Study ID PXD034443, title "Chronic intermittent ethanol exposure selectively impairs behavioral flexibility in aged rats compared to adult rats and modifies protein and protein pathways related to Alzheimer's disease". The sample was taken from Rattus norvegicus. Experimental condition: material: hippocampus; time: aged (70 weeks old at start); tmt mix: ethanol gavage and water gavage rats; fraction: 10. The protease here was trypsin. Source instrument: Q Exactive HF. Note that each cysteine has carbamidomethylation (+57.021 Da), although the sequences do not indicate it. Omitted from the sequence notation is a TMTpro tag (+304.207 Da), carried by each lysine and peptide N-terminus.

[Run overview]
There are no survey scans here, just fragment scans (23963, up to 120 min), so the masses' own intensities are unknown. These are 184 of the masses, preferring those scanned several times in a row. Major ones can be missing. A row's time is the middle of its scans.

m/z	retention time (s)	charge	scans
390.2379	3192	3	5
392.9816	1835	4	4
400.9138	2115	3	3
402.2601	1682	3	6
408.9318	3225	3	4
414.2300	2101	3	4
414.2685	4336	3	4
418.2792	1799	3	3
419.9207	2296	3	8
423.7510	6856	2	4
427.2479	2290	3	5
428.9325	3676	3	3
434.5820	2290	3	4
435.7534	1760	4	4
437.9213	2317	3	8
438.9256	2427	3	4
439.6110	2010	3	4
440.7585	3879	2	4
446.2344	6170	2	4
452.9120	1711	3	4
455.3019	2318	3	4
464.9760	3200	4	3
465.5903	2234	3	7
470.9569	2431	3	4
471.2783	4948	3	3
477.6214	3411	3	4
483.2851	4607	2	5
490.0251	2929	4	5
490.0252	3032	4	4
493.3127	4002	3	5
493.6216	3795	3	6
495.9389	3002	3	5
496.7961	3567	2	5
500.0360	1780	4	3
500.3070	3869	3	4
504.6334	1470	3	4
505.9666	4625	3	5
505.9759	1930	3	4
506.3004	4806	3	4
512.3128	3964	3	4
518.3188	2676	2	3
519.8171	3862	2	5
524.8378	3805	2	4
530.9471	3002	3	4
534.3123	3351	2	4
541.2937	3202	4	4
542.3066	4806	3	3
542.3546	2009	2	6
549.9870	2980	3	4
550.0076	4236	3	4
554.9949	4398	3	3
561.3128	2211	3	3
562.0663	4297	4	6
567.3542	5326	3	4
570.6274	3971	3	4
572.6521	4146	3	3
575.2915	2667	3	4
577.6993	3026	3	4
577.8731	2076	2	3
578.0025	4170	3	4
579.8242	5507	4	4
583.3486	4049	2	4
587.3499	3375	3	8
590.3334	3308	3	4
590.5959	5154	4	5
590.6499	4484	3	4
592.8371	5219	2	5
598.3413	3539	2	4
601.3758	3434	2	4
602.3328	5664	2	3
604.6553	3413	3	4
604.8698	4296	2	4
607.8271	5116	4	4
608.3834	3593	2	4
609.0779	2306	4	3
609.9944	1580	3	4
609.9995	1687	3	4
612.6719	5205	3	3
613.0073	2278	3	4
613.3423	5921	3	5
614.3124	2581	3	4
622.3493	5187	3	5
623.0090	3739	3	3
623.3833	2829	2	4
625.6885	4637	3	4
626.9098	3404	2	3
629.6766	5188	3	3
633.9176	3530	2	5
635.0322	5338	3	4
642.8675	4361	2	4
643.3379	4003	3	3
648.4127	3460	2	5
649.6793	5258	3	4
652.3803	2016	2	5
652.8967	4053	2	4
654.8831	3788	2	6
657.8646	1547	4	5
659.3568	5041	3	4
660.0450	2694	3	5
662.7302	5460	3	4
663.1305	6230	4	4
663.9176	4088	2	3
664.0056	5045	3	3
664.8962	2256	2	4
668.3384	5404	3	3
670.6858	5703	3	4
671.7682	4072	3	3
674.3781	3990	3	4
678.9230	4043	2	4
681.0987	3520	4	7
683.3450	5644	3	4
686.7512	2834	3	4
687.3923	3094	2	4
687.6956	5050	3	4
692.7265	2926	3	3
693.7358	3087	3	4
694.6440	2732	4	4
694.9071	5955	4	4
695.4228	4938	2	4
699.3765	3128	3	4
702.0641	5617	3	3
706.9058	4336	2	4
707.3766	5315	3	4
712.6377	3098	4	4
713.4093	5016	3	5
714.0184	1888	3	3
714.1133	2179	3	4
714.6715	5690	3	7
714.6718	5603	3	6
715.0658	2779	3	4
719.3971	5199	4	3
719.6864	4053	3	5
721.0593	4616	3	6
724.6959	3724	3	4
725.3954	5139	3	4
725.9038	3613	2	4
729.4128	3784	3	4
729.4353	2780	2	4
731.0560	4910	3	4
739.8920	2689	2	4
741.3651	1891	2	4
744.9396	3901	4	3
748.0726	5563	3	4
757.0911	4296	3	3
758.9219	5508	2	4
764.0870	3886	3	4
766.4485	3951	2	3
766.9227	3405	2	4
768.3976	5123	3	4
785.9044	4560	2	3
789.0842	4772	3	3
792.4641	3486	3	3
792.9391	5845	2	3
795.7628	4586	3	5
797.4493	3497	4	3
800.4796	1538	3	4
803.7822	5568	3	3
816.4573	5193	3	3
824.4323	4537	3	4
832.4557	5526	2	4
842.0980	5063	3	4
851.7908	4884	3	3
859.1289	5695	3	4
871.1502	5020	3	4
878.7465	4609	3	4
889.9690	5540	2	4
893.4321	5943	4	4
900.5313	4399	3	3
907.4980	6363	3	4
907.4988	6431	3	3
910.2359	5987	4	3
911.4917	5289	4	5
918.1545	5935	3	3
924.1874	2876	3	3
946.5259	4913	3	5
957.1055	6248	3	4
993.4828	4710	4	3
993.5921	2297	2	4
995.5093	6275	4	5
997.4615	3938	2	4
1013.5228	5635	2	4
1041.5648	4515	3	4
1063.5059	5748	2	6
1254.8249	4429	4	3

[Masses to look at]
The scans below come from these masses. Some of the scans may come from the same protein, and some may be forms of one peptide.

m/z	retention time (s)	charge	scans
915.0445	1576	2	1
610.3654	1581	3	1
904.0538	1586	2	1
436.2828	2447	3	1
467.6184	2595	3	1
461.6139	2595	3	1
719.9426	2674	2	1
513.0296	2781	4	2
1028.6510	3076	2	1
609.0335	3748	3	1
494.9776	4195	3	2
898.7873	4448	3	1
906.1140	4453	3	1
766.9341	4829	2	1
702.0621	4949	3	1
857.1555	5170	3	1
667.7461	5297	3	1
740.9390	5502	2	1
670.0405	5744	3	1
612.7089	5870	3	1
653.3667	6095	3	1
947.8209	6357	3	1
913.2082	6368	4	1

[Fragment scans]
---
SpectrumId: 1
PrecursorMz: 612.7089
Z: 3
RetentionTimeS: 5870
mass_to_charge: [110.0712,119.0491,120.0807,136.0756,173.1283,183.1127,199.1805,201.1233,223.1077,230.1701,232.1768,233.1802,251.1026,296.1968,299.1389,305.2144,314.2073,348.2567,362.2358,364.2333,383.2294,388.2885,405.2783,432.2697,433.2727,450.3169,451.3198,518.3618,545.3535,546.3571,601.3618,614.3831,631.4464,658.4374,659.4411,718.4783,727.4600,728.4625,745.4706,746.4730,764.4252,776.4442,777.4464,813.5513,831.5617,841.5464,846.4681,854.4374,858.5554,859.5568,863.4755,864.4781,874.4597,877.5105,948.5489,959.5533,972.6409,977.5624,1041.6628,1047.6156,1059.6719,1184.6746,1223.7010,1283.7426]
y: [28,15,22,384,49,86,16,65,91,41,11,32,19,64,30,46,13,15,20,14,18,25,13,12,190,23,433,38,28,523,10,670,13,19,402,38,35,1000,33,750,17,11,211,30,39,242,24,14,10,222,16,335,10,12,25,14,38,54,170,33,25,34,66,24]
Peak identities: {"136.0756": "immonium Y", "173.1283": "internal LS-CO", "183.1127": "internal LS-H2O", "201.1233": "internal LS", "223.1077": "internal SY-CO", "251.1026": "internal SY", "296.1968": "internal ILS-H2O", "305.2144": "whole tag", "314.2073": "internal ILS", "362.2358": "b1", "405.2783": "a2", "433.2727": "b2", "451.3198": "y1", "518.3618": "a3", "546.3571": "b3", "614.3831": "y2", "631.4464": "a4", "659.4411": "b4", "718.4783": "a5", "728.4625": "b5-H2O", "746.4730": "b5", "777.4464": "y3", "831.5617": "a6", "841.5464": "b6-H2O", "846.4681": "y4-H2O", "859.5568": "b6", "864.4781": "y4", "959.5533": "y5-H2O", "972.6409": "b7", "977.5624": "y5", "1041.6628": "b8-H2O", "1059.6719": "b8"}
Leading candidate: GAILSLLSYYK (99%)

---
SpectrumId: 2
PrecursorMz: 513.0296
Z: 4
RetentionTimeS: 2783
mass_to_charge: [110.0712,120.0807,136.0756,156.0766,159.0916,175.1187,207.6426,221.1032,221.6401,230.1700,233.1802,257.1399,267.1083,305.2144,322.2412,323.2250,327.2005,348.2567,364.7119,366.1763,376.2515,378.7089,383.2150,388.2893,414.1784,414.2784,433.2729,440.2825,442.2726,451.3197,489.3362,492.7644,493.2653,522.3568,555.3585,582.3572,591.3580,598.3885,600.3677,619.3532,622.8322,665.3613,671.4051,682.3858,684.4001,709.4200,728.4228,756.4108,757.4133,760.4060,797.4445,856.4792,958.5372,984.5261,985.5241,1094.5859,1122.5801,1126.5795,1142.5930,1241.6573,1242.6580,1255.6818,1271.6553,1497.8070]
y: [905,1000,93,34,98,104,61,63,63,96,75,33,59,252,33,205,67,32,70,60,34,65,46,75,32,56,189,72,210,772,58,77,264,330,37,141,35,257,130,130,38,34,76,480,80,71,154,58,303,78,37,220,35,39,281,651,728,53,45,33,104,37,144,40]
Peak identities: {"110.0712": "immonium H", "120.0807": "immonium F", "159.0916": "immonium W", "267.1083": "internal EH", "305.2144": "whole tag", "366.1763": "internal HVE", "378.7089": "b3++", "414.1784": "internal EHF", "433.2729": "b1", "451.3197": "y1", "492.7644": "b5++", "522.3568": "y2", "591.3580": "a2", "619.3532": "b2", "665.3613": "y3-NH3", "682.3858": "y3", "728.4228": "a3", "756.4108": "b3", "984.5261": "b5"}
Leading candidate: QWHVEHFVCAK (99%)

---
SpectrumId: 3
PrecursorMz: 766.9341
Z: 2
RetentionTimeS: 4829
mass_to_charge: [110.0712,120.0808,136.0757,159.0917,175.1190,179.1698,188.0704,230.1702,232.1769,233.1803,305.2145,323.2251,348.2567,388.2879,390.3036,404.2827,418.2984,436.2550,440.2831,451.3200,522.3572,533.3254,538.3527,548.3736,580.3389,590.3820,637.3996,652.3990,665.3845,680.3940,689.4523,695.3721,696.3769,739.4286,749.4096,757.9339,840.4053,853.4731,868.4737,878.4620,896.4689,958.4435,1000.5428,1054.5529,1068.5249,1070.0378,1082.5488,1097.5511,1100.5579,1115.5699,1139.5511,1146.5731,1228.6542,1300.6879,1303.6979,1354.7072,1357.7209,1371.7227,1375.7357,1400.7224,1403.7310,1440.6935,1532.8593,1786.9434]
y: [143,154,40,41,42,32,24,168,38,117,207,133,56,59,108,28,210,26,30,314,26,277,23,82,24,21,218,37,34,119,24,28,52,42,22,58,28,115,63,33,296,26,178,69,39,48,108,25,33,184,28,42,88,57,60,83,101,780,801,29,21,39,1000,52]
Peak identities: {"120.0808": "immonium F", "159.0917": "immonium W", "305.2145": "whole tag", "390.3036": "a1", "418.2984": "b1", "451.3200": "y1", "533.3254": "b2", "637.3996": "y2", "652.3990": "a3", "680.3940": "b3", "749.4096": "b4-H2O", "757.9339": "p-H2O++", "853.4731": "y4", "868.4737": "a5", "878.4620": "b5-H2O", "896.4689": "b5", "1000.5428": "y5", "1054.5529": "a6", "1082.5488": "b6", "1097.5511": "y6-H2O", "1115.5699": "y6", "1532.8593": "p"}
Leading candidate: IDFSEWK (99%)

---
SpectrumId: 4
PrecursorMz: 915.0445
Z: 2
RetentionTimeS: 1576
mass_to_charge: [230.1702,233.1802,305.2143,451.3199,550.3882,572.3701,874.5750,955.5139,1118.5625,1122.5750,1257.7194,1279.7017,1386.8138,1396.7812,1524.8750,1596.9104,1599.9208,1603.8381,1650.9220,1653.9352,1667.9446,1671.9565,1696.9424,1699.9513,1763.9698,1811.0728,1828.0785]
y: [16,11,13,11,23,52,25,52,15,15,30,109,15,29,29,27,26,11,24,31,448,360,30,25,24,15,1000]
Peak identities: {"305.2143": "whole tag", "451.3199": "y1", "550.3882": "y2", "874.5750": "b2", "955.5139": "y7", "1279.7017": "b7"}
Leading candidate: HKPGGGDVK, carrying a sodium ion in place of a proton (+21.982 Da) at an undetermined site (40%)

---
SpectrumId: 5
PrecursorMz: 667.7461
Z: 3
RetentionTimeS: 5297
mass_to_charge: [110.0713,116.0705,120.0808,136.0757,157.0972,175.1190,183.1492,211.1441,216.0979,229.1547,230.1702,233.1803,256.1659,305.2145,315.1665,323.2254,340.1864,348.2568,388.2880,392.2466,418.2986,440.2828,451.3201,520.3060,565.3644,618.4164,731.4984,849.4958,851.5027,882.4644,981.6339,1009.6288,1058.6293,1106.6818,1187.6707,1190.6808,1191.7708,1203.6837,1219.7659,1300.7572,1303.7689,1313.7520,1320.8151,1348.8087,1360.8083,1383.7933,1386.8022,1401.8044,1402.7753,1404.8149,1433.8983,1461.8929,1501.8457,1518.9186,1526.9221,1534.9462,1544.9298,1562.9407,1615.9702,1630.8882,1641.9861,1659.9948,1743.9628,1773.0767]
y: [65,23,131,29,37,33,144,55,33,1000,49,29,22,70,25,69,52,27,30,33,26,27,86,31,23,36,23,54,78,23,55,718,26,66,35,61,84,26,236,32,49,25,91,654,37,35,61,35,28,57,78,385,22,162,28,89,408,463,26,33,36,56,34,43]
Peak identities: {"211.1441": "y2-H2O", "229.1547": "y2", "305.2145": "whole tag", "340.1864": "internal PIE", "392.2466": "b1", "520.3060": "b2", "981.6339": "a4", "1009.6288": "b4", "1106.6818": "b5", "1191.7708": "a6", "1219.7659": "b6", "1320.8151": "a7", "1348.8087": "b7", "1433.8983": "a8", "1461.8929": "b8", "1534.9462": "a9", "1544.9298": "b9-H2O", "1562.9407": "b9", "1641.9861": "b10-H2O", "1659.9948": "b10", "1773.0767": "b11"}
Leading candidate: SQGKPIELTPLPL (99%)

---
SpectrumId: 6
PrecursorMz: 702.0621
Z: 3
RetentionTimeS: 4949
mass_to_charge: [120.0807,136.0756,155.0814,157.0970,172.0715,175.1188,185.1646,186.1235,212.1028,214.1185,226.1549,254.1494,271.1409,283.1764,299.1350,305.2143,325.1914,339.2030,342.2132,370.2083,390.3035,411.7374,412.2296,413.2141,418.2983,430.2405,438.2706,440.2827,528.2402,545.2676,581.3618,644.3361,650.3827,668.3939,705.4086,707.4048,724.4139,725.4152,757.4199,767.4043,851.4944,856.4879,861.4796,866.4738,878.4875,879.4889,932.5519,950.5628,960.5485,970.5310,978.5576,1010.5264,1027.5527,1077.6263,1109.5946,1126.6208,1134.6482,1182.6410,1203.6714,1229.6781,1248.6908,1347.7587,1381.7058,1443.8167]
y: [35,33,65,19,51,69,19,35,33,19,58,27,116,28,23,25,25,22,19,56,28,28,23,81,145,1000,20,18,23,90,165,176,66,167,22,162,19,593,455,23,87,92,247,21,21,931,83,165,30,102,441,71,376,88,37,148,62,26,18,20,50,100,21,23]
Peak identities: {"136.0756": "immonium Y", "155.0814": "internal GP", "157.0970": "internal GV", "172.0715": "internal GN", "175.1188": "y1", "186.1235": "internal NV-CO", "212.1028": "internal GPG", "214.1185": "internal NV", "254.1494": "internal PGV", "271.1409": "internal VGN", "299.1350": "internal SGPG", "305.2143": "whole tag", "370.2083": "y7-H2O++", "390.3035": "a1", "412.2296": "y4-H2O", "413.2141": "y4-NH3", "418.2983": "b1", "430.2405": "y4", "528.2402": "y5-NH3", "545.2676": "y5", "581.3618": "b2", "644.3361": "y6", "650.3827": "b3-H2O", "668.3939": "b3", "707.4048": "b4-H2O", "725.4152": "b4", "757.4199": "y7", "851.4944": "a6", "856.4879": "y8", "861.4796": "b6-H2O", "879.4889": "b6", "950.5628": "a7", "960.5485": "b7-H2O", "970.5310": "y9", "978.5576": "b7", "1010.5264": "y10-NH3", "1027.5527": "y10", "1077.6263": "b8", "1109.5946": "y11-NH3", "1126.6208": "y11", "1134.6482": "b9", "1248.6908": "b10", "1347.7587": "b11", "1443.8167": "b12-NH3"}
Leading candidate: LYSGPGVVGNVLVDPSAR (99%)

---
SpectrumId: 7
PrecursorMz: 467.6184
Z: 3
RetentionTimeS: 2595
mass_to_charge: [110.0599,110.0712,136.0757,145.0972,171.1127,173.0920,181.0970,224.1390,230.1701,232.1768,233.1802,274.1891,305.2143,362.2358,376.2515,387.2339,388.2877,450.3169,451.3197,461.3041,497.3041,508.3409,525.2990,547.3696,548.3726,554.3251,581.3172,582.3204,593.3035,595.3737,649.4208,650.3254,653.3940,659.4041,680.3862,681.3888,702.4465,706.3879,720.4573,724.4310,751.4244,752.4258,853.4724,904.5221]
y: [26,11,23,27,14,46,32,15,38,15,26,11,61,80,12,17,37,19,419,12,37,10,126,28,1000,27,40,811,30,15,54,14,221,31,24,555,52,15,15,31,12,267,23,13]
Peak identities: {"136.0757": "immonium Y", "145.0972": "internal AT-CO", "171.1127": "internal VA", "173.0920": "internal AT", "305.2143": "whole tag", "362.2358": "b1", "451.3197": "y1", "497.3041": "a2", "525.2990": "b2", "548.3726": "y2", "554.3251": "a3", "582.3204": "b3", "649.4208": "y3", "653.3940": "a4", "681.3888": "b4", "702.4465": "y4-H2O", "720.4573": "y4", "724.4310": "a5", "752.4258": "b5", "853.4724": "b6"}
Leading candidate: GYGVATPK (99%)

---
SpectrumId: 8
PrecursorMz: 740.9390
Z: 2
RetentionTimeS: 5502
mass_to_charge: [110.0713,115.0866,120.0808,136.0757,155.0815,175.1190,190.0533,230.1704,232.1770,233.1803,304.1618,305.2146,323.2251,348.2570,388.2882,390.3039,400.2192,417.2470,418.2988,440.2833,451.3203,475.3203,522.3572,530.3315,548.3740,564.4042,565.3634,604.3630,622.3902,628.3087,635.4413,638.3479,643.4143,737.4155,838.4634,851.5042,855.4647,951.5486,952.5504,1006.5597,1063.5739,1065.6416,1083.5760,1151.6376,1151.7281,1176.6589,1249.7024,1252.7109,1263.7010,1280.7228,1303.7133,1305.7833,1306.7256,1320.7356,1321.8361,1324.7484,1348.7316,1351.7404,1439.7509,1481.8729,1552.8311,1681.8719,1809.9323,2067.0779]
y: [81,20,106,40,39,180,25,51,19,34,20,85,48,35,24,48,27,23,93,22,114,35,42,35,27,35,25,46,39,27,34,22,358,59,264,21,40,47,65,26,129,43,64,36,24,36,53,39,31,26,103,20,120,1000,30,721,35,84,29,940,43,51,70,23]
Peak identities: {"120.0808": "immonium F", "175.1190": "y1", "304.1618": "y2", "305.2146": "whole tag", "390.3039": "a1", "400.2192": "y3-NH3", "417.2470": "y3", "418.2988": "b1", "475.3203": "b2", "530.3315": "y4", "622.3902": "b3", "643.4143": "y5", "838.4634": "b5", "951.5486": "b6", "1006.5597": "y8", "1063.5739": "y9"}
Leading candidate: LGFTDILLER (99%)

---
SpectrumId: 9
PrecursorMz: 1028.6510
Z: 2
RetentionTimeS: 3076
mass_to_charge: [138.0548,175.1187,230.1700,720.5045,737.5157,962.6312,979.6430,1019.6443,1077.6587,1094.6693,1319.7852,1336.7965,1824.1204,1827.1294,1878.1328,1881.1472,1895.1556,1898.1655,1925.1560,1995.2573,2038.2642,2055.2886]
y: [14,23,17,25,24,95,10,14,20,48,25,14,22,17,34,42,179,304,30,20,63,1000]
Peak identities: {"175.1187": "y1", "720.5045": "y3", "737.5157": "b1", "962.6312": "y5", "979.6430": "b3", "1019.6443": "p-H2O++", "1077.6587": "y6", "1094.6693": "b4", "1319.7852": "y8", "1336.7965": "b6"}
Leading candidate: KLEDLELKR (90%)

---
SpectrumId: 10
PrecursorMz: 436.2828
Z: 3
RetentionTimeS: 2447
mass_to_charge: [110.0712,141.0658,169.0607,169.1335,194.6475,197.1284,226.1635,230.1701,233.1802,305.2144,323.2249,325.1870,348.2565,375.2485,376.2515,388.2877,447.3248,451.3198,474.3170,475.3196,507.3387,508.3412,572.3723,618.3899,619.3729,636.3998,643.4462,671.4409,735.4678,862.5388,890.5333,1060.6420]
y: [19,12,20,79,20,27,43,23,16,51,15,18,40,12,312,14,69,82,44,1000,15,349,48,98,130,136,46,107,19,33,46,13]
Peak identities: {"169.1335": "internal VP-CO", "197.1284": "internal VP", "226.1635": "y1++", "305.2144": "whole tag", "325.1870": "internal PVQ", "348.2565": "a1", "376.2515": "b1", "447.3248": "a2", "451.3198": "y1", "475.3196": "b2", "508.3412": "y2", "572.3723": "b3", "618.3899": "y3-H2O", "619.3729": "y3-NH3", "636.3998": "y3", "643.4462": "a4", "671.4409": "b4", "735.4678": "y4"}
Leading candidate: AVPVQGK (99%)

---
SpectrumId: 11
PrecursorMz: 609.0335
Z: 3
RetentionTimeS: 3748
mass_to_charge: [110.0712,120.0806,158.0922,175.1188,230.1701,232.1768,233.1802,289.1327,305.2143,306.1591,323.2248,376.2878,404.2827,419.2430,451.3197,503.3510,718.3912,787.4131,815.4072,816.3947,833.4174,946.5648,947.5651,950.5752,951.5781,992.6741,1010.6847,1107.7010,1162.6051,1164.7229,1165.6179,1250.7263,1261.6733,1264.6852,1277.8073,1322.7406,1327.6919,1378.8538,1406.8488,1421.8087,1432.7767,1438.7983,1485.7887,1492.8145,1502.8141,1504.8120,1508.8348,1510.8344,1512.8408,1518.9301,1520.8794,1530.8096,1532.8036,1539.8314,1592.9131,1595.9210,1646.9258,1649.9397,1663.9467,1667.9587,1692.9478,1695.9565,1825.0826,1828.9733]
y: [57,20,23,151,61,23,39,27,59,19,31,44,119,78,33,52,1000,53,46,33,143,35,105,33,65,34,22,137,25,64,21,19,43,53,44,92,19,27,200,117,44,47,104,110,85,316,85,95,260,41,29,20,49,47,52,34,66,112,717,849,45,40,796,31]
Peak identities: {"158.0922": "y1-NH3", "175.1188": "y1", "289.1327": "y2-NH3", "305.2143": "whole tag", "306.1591": "y2", "376.2878": "a1", "404.2827": "b1", "419.2430": "y3", "503.3510": "b2", "718.3912": "y6", "815.4072": "y7-H2O", "816.3947": "y7-NH3", "833.4174": "y7", "992.6741": "b4", "1107.7010": "b5", "1164.7229": "b6", "1277.8073": "b7", "1322.7406": "y9", "1378.8538": "a8", "1406.8488": "b8", "1421.8087": "y10", "1825.0826": "p"}
Leading candidate: VVGKN(+0.98)GLEIMR (99%)

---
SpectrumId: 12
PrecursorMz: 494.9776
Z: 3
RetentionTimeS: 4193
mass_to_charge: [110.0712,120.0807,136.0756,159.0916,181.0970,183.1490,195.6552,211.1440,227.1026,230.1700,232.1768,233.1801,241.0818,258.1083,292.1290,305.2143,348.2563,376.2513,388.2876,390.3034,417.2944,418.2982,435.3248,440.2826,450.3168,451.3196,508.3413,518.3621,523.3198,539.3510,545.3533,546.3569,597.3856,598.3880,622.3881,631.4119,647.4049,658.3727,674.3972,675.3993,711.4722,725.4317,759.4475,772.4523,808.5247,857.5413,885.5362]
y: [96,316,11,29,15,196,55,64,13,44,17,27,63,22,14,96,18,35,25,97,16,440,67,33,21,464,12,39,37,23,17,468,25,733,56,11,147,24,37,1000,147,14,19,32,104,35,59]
Peak identities: {"120.0807": "immonium F", "183.1490": "internal PL-CO", "211.1440": "internal PL", "227.1026": "internal EP", "258.1083": "internal QE", "305.2143": "whole tag", "390.3034": "a1", "418.2982": "b1", "451.3196": "y1", "518.3621": "a2", "546.3569": "b2", "598.3880": "y2", "647.4049": "a3", "658.3727": "b3-NH3", "675.3993": "b3", "711.4722": "y3", "772.4523": "b4", "808.5247": "y4", "857.5413": "a5", "885.5362": "b5"}
Leading candidate: IQEPLFK (99%)

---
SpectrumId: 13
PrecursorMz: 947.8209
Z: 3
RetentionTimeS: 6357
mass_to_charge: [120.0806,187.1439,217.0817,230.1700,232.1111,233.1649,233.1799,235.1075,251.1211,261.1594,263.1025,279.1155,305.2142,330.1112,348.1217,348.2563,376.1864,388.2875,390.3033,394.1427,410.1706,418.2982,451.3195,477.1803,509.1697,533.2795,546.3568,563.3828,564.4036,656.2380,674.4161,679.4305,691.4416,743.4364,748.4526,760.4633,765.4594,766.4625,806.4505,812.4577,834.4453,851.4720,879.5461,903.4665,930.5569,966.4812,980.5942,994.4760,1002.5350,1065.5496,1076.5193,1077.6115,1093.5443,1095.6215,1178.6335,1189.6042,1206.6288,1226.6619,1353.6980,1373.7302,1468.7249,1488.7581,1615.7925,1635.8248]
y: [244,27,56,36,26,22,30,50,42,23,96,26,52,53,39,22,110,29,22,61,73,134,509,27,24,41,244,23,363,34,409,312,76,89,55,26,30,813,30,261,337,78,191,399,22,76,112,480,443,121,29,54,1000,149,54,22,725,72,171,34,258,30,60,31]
Peak identities: {"120.0806": "immonium F", "217.0817": "internal DT", "233.1649": "internal IF-CO", "235.1075": "internal FD-CO", "251.1211": "internal FM-CO", "261.1594": "internal IF", "263.1025": "internal FD", "279.1155": "internal FM", "305.2142": "whole tag", "330.1112": "internal MDT-H2O", "348.1217": "internal MDT", "376.1864": "internal IFD", "390.3033": "a1", "394.1427": "internal DFM", "410.1706": "internal FDF", "418.2982": "b1", "451.3195": "y1", "509.1697": "internal DFMD", "546.3568": "b2", "564.4036": "y2", "674.4161": "b3", "679.4305": "y3", "748.4526": "y4-H2O", "766.4625": "y4", "806.4505": "a4", "834.4453": "b4", "879.5461": "y5", "966.4812": "a5", "980.5942": "y6", "994.4760": "b5", "1065.5496": "a6", "1076.5193": "b6-NH3", "1077.6115": "y7-H2O", "1093.5443": "b6", "1095.6215": "y7", "1178.6335": "a7", "1189.6042": "b7-NH3", "1206.6288": "b7", "1226.6619": "y8", "1353.6980": "b8", "1373.7302": "y9", "1468.7249": "b9", "1488.7581": "y10", "1615.7925": "b10", "1635.8248": "y11"}
Leading candidate: LQQCCVIFDFMDTLSDLK (99%)

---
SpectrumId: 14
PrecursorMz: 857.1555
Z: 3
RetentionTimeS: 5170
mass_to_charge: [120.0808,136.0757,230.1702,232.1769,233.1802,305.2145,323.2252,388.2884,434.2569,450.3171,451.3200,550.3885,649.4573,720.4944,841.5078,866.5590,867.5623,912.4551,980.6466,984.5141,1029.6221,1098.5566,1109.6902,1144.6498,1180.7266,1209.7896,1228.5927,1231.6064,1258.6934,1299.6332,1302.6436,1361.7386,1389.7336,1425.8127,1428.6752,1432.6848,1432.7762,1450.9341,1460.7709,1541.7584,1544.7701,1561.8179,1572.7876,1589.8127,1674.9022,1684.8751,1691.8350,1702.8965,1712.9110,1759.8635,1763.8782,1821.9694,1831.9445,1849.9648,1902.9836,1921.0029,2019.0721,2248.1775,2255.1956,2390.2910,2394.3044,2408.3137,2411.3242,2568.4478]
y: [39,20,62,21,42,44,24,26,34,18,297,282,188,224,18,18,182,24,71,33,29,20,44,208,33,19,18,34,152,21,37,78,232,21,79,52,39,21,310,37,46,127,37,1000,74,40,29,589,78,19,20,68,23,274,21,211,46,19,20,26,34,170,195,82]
Peak identities: {"120.0808": "immonium F", "136.0757": "immonium Y", "305.2145": "whole tag", "434.2569": "b1", "451.3200": "y1", "550.3885": "y2", "649.4573": "y3", "720.4944": "y4", "866.5590": "b2", "867.5623": "y5", "980.6466": "y6", "1029.6221": "b3", "1109.6902": "y7", "1144.6498": "b4", "1180.7266": "y8", "1258.6934": "b5", "1361.7386": "a6", "1389.7336": "b6", "1425.8127": "y10", "1432.7762": "a7", "1460.7709": "b7", "1561.8179": "a8", "1572.7876": "b8-NH3", "1589.8127": "b8", "1674.9022": "a9", "1684.8751": "b9-H2O", "1702.8965": "b9", "1821.9694": "a10", "1831.9445": "b10-H2O", "1849.9648": "b10", "1902.9836": "b11-H2O", "1921.0029": "b11"}
Leading candidate: EKYDNMAELFAVVK (99%)

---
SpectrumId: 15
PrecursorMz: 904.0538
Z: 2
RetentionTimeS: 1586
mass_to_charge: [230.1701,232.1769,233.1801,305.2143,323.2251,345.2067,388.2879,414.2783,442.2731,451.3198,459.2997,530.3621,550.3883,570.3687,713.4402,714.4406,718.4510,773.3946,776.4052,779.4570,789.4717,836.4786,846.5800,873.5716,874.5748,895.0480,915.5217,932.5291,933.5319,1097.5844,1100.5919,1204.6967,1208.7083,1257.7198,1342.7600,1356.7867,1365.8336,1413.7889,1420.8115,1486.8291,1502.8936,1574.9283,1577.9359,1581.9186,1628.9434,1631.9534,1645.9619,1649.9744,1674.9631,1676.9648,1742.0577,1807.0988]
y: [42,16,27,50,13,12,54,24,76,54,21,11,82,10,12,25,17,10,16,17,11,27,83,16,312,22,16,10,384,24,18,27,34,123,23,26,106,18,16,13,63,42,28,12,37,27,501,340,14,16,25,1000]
Peak identities: {"305.2143": "whole tag", "414.2783": "a1", "442.2731": "b1", "451.3198": "y1", "550.3883": "y2", "779.4570": "y5", "836.4786": "y6", "846.5800": "a2", "874.5748": "b2", "895.0480": "p-H2O++", "915.5217": "y7-H2O", "933.5319": "y7", "1257.7198": "b7", "1356.7867": "b8", "1365.8336": "y8", "1807.0988": "p"}
Leading candidate: HKPGGGDVK (99%)

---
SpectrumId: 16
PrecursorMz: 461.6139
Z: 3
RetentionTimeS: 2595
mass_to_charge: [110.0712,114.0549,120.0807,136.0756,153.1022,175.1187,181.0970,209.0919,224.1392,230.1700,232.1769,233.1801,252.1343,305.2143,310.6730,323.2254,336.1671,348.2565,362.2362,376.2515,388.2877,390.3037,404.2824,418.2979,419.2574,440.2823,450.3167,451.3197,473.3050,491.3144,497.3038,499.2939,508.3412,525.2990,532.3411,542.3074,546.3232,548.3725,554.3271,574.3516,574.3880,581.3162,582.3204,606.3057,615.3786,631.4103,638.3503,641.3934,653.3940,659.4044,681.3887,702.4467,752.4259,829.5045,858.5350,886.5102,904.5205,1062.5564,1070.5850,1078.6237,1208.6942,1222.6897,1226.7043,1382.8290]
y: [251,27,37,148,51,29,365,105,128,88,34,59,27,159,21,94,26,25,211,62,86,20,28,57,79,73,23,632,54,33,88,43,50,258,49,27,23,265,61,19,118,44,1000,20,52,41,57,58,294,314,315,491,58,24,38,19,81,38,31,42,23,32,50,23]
Relative to scan 7, the neutral mass is about 18.01 Da lighter. The peaks in common include that scan's b1, b2, b3, b4, b5, y1 and y2. Moved by the same mass: that scan's y3 to 631.4103, y4 to 702.4467.
Peak identities: {"136.0756": "immonium Y", "153.1022": "internal T(-18.01)P-CO", "181.0970": "internal T(-18.01)P", "252.1343": "internal AT(-18.01)P", "305.2143": "whole tag", "362.2362": "b1", "451.3197": "y1", "497.3038": "a2", "525.2990": "b2", "548.3725": "y2", "554.3271": "a3", "582.3204": "b3", "631.4103": "y3", "653.3940": "a4", "681.3887": "b4", "702.4467": "y4", "752.4259": "b5", "858.5350": "y6", "1382.8290": "p"}
Leading candidate: GYGVAT(-18.01)PK (90%)

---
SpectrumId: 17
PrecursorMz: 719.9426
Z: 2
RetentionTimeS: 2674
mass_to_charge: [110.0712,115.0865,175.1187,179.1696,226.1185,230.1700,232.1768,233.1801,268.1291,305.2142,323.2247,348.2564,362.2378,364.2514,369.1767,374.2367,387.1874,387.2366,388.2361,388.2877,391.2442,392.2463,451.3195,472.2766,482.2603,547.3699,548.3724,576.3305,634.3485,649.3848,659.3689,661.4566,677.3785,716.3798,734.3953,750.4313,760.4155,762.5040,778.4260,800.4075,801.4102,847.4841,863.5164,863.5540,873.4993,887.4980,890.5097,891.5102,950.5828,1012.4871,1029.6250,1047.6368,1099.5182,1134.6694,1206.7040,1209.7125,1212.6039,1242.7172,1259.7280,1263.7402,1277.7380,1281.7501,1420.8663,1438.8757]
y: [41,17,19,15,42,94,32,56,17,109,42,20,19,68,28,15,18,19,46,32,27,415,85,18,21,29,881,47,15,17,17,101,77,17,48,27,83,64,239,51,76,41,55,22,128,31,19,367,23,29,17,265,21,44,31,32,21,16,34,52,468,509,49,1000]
Peak identities: {"305.2142": "whole tag", "364.2514": "a1", "387.1874": "internal PSTT", "392.2463": "b1", "451.3195": "y1", "548.3724": "y2", "576.3305": "b3", "649.3848": "a4", "659.3689": "b4-H2O", "661.4566": "y3", "677.3785": "b4", "750.4313": "a5", "760.4155": "b5-H2O", "762.5040": "y4", "778.4260": "b5", "863.5164": "a6", "863.5540": "y5", "873.4993": "b6-H2O", "891.5102": "b6", "950.5828": "y6", "1029.6250": "y7-H2O", "1047.6368": "y7", "1438.8757": "p"}
Leading candidate: SPSTTLPK (99%)

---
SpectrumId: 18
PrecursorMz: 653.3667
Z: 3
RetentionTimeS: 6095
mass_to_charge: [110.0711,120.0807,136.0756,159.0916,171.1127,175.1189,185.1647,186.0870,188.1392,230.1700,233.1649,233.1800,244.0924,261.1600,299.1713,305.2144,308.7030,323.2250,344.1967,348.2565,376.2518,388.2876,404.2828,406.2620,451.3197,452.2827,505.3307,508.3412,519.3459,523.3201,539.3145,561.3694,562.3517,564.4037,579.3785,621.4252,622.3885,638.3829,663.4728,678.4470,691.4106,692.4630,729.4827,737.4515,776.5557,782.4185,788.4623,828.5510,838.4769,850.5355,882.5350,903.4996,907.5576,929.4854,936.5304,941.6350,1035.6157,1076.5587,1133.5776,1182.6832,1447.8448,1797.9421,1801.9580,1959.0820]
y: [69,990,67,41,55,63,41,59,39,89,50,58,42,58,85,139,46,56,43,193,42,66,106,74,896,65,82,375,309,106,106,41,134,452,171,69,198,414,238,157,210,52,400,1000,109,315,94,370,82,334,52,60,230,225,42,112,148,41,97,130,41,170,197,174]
Peak identities: {"120.0807": "immonium F", "305.2144": "whole tag", "451.3197": "y1", "452.2827": "b1", "508.3412": "y2", "523.3201": "b2", "621.4252": "y3", "622.3885": "b3", "678.4470": "y4", "782.4185": "b4", "882.5350": "y6", "929.4854": "b5", "1076.5587": "b6", "1133.5776": "b7"}
Leading candidate: FAVCFFGFGLGK (99%)

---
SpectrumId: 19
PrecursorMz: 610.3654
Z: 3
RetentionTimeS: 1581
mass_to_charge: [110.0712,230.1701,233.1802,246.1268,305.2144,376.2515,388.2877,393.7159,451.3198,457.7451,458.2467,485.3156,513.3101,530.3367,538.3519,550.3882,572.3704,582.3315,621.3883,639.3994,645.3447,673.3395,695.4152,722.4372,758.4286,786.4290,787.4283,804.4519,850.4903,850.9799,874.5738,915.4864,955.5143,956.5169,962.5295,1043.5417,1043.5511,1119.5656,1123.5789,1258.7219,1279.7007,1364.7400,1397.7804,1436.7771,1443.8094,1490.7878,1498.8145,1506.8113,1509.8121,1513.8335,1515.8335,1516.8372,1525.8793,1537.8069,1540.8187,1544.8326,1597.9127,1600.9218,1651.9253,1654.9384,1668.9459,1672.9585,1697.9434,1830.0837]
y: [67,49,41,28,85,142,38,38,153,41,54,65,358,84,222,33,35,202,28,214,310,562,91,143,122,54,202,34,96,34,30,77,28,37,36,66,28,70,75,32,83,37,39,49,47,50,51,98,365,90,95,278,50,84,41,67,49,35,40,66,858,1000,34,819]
Peak identities: {"110.0712": "immonium H", "305.2144": "whole tag", "451.3198": "y1", "550.3882": "y2", "874.5738": "b2", "955.5143": "y7", "1279.7007": "b7"}
Leading candidate: HKPGGGDVK and a sodium ion in place of a proton (+21.982 Da), position not fixed by the fragments (25%)

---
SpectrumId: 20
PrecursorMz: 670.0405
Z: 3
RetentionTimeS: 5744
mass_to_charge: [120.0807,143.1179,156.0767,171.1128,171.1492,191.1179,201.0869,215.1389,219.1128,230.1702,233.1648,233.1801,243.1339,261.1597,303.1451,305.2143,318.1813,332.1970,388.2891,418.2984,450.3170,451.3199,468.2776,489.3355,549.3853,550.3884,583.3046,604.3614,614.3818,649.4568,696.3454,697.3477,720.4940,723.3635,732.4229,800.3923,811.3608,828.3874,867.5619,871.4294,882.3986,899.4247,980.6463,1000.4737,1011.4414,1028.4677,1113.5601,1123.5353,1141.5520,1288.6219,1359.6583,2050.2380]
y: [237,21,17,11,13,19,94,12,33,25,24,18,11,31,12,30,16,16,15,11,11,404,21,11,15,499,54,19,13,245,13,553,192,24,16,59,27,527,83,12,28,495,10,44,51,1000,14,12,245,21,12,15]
Against scan 14, the neutral mass is about 561.35 Da lighter. Recurring here: scan 14's y1, y2, y3, y4, y5 and y6. Moved by the same mass: scan 14's b3 to 468.2776 (b1 here), b4 to 583.3046 (b2 here), b5 to 697.3477 (b3 here), b6 to 828.3874 (b4 here), b7 to 899.4247 (b5 here).
Peak identities: {"120.0807": "immonium F", "143.1179": "internal AV-CO", "171.1128": "internal AV", "191.1179": "internal FA-CO", "201.0869": "internal AE", "215.1389": "internal EL-CO", "219.1128": "internal FA", "233.1648": "internal LF-CO", "243.1339": "internal EL", "261.1597": "internal LF", "305.2143": "whole tag", "318.1813": "internal FAV", "332.1970": "internal LFA", "451.3199": "y1", "468.2776": "b1", "550.3884": "y2", "583.3046": "b2", "649.4568": "y3", "697.3477": "b3", "720.4940": "y4", "800.3923": "a4", "811.3608": "b4-NH3", "828.3874": "b4", "867.5619": "y5", "871.4294": "a5", "882.3986": "b5-NH3", "899.4247": "b5", "980.6463": "y6", "1000.4737": "a6", "1011.4414": "b6-NH3", "1028.4677": "b6", "1113.5601": "a7", "1123.5353": "b7-H2O", "1141.5520": "b7", "1288.6219": "b8", "1359.6583": "b9"}
Leading candidate: YDNMAELFAVVK (99%)

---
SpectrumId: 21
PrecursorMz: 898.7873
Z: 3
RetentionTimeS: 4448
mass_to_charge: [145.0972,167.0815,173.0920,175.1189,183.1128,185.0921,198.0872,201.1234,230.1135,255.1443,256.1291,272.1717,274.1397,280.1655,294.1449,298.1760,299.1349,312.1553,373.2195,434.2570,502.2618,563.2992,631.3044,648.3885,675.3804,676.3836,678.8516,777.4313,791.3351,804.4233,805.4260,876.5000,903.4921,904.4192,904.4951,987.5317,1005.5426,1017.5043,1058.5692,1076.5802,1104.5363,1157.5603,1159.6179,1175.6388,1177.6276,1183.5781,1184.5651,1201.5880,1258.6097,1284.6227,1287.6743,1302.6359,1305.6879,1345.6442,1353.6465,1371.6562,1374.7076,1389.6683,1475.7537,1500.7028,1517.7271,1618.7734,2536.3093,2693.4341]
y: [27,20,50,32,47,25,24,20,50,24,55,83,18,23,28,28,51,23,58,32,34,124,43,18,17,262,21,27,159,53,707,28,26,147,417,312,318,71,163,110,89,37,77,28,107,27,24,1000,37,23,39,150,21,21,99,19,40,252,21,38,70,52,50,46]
Peak identities: {"145.0972": "internal TA-CO", "167.0815": "internal PS-H2O", "173.0920": "internal TA", "175.1189": "y1", "183.1128": "internal VT-H2O", "185.0921": "internal PS", "201.1234": "internal VT", "230.1135": "internal TQ", "255.1443": "y2-NH3", "256.1291": "internal TAT-H2O", "272.1717": "y2", "274.1397": "internal TAT", "280.1655": "internal PSL-H2O", "298.1760": "internal PSL", "373.2195": "y3", "434.2570": "b1", "502.2618": "y4", "563.2992": "b2", "631.3044": "y5", "648.3885": "a3", "676.3836": "b3", "777.4313": "a4", "791.3351": "y6", "805.4260": "b4", "876.5000": "a5", "904.4192": "y7", "904.4951": "b5", "987.5317": "b6-H2O", "1005.5426": "b6", "1017.5043": "y8", "1058.5692": "b7-H2O", "1076.5802": "b7", "1104.5363": "y9", "1159.6179": "b8-H2O", "1177.6276": "b8", "1183.5781": "y10-H2O", "1184.5651": "y10-NH3", "1201.5880": "y10", "1284.6227": "y11-H2O", "1287.6743": "b9-H2O", "1302.6359": "y11", "1305.6879": "b9", "1371.6562": "y12-H2O", "1374.7076": "b10-H2O", "1389.6683": "y12", "1475.7537": "b11-H2O", "1500.7028": "y13-NH3", "1517.7271": "y13", "1618.7734": "y14"}
Leading candidate: EEIEVTATQSTPSLLCEETPR (99%)

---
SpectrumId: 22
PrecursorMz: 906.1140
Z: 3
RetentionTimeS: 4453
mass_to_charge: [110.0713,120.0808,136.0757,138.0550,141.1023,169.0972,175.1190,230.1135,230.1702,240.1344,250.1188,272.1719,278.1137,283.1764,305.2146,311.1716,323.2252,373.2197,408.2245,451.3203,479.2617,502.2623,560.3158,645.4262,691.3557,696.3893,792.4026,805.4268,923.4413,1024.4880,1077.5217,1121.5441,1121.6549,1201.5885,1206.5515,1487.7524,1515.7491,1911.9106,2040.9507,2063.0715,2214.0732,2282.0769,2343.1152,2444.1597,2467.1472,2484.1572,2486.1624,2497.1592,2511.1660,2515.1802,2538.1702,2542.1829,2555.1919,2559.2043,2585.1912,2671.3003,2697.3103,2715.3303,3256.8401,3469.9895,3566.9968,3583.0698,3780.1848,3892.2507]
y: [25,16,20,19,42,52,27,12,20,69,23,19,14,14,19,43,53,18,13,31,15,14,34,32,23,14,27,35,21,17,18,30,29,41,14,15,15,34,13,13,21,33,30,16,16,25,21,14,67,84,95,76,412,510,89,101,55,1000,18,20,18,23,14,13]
Peak identities: none
Leading candidate: none found

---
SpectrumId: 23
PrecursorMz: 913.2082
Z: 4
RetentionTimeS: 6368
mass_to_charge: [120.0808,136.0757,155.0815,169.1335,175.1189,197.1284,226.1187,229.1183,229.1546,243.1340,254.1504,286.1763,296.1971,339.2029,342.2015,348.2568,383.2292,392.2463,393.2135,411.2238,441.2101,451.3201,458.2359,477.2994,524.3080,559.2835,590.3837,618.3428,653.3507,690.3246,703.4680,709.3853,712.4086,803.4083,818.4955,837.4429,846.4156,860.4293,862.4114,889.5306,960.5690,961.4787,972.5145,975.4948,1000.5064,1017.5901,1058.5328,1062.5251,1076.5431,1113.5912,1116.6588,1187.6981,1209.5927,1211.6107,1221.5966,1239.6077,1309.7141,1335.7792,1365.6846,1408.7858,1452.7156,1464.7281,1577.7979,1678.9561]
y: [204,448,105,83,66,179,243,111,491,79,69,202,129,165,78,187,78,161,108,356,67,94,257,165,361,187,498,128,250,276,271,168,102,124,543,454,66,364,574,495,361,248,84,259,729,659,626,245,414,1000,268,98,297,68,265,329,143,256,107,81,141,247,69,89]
Peak identities: {"120.0808": "immonium F", "136.0757": "immonium Y", "175.1189": "y1", "339.2029": "internal PQL", "392.2463": "b1", "441.2101": "y4-NH3", "458.2359": "y4", "559.2835": "y5", "618.3428": "b3", "690.3246": "y6", "803.4083": "y7", "860.4293": "y8", "862.4114": "b5", "961.4787": "y9", "975.4948": "b6", "1058.5328": "b7-H2O", "1062.5251": "y10", "1076.5431": "b7", "1209.5927": "y11", "1211.6107": "a8", "1221.5966": "b8-H2O", "1239.6077": "b8", "1365.6846": "y13", "1452.7156": "y14", "1464.7281": "b10", "1577.7979": "b11"}
Leading candidate: SPEDELTYPQLFTAGMLSGVFTTGIMTPGER (99%)

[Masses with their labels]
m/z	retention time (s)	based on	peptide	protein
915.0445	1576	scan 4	HKPGGGDVK and a sodium ion in place of a proton (+21.982 Da), position not fixed by the fragments (only a guess)	Map4, if the peptide is right
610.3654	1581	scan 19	HKPGGGDVK and a sodium ion in place of a proton (+21.982 Da), position not fixed by the fragments (only a guess)	Map4, if the peptide is right
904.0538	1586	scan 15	HKPGGGDVK	Map4
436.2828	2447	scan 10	AVPVQGK	Map4
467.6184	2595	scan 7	GYGVATPK	Gria3 (or a close relative)
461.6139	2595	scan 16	GYGVAT(-18.01)PK	Gria3 (or a close relative)
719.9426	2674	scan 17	SPSTTLPK	Map4
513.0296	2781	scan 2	QWHVEHFVCAK	LIM and senescent cell antigen-like-containing domain protein (A6K3T2)
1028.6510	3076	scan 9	KLEDLELKR	Ppp2r5e
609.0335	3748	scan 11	VVGKN(+0.98)GLEIMR	Map4
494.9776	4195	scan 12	IQEPLFK	Ppp2r5e
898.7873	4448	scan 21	EEIEVTATQSTPSLLCEETPR	Map4
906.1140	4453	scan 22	unlabelled	-
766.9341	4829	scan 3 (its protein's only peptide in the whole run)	IDFSEWK	Mgrn1 (rests on one peptide)
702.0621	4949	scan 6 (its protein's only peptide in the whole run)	LYSGPGVVGNVLVDPSAR	Gmppb (rests on one peptide)
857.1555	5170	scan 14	EKYDNMAELFAVVK	Vps28
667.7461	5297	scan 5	SQGKPIELTPLPL	Ppp2r5e
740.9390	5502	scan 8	LGFTDILLER	Gria3
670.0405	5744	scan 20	YDNMAELFAVVK	Vps28
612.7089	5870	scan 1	GAILSLLSYYK	Gria3
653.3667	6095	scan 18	FAVCFFGFGLGK	Slc25a20
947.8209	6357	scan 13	LQQCCVIFDFMDTLSDLK	Ppp2r5e
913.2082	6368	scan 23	SPEDELTYPQLFTAGMLSGVFTTGIMTPGER	Slc25a20

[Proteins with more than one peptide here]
- Scans 1, 7, 8 and 16: 3 peptides of Glutamate receptor 3 (Gria3, P19492). These scans cover residues 141-151, 244-253 and 757-764 of its 888 residues. 1 of the peptides could also come from a close relative.
- Scans 5, 9, 12 and 13: 4 peptides of Serine/threonine-protein phosphatase 2A 56 kDa regulatory subunit (Ppp2r5e, A0ABK0LBC2). These scans cover residues 38-50, 67-84, 340-346 and 449-457 of its 496 residues.
- Scans 10, 11, 15, 17 and 21: 5 peptides of Microtubule-associated protein (Map4, A0A8I5ZRQ1). These scans cover residues 144-161, 469-489, 577-584 and 799-807 of its 904 residues. Scans 4 and 19 may belong here too.
- Scans 14 and 20: 2 peptides of Vacuolar protein sorting-associated protein 28 homolog (Vps28, B5DEN9). These scans cover residues 41-54 of its 228 residues.
- Scans 18 and 23: 2 peptides of Mitochondrial carnitine/acylcarnitine carrier protein (Slc25a20, P97521). These scans cover residues 86-97 and 103-133 of its 301 residues.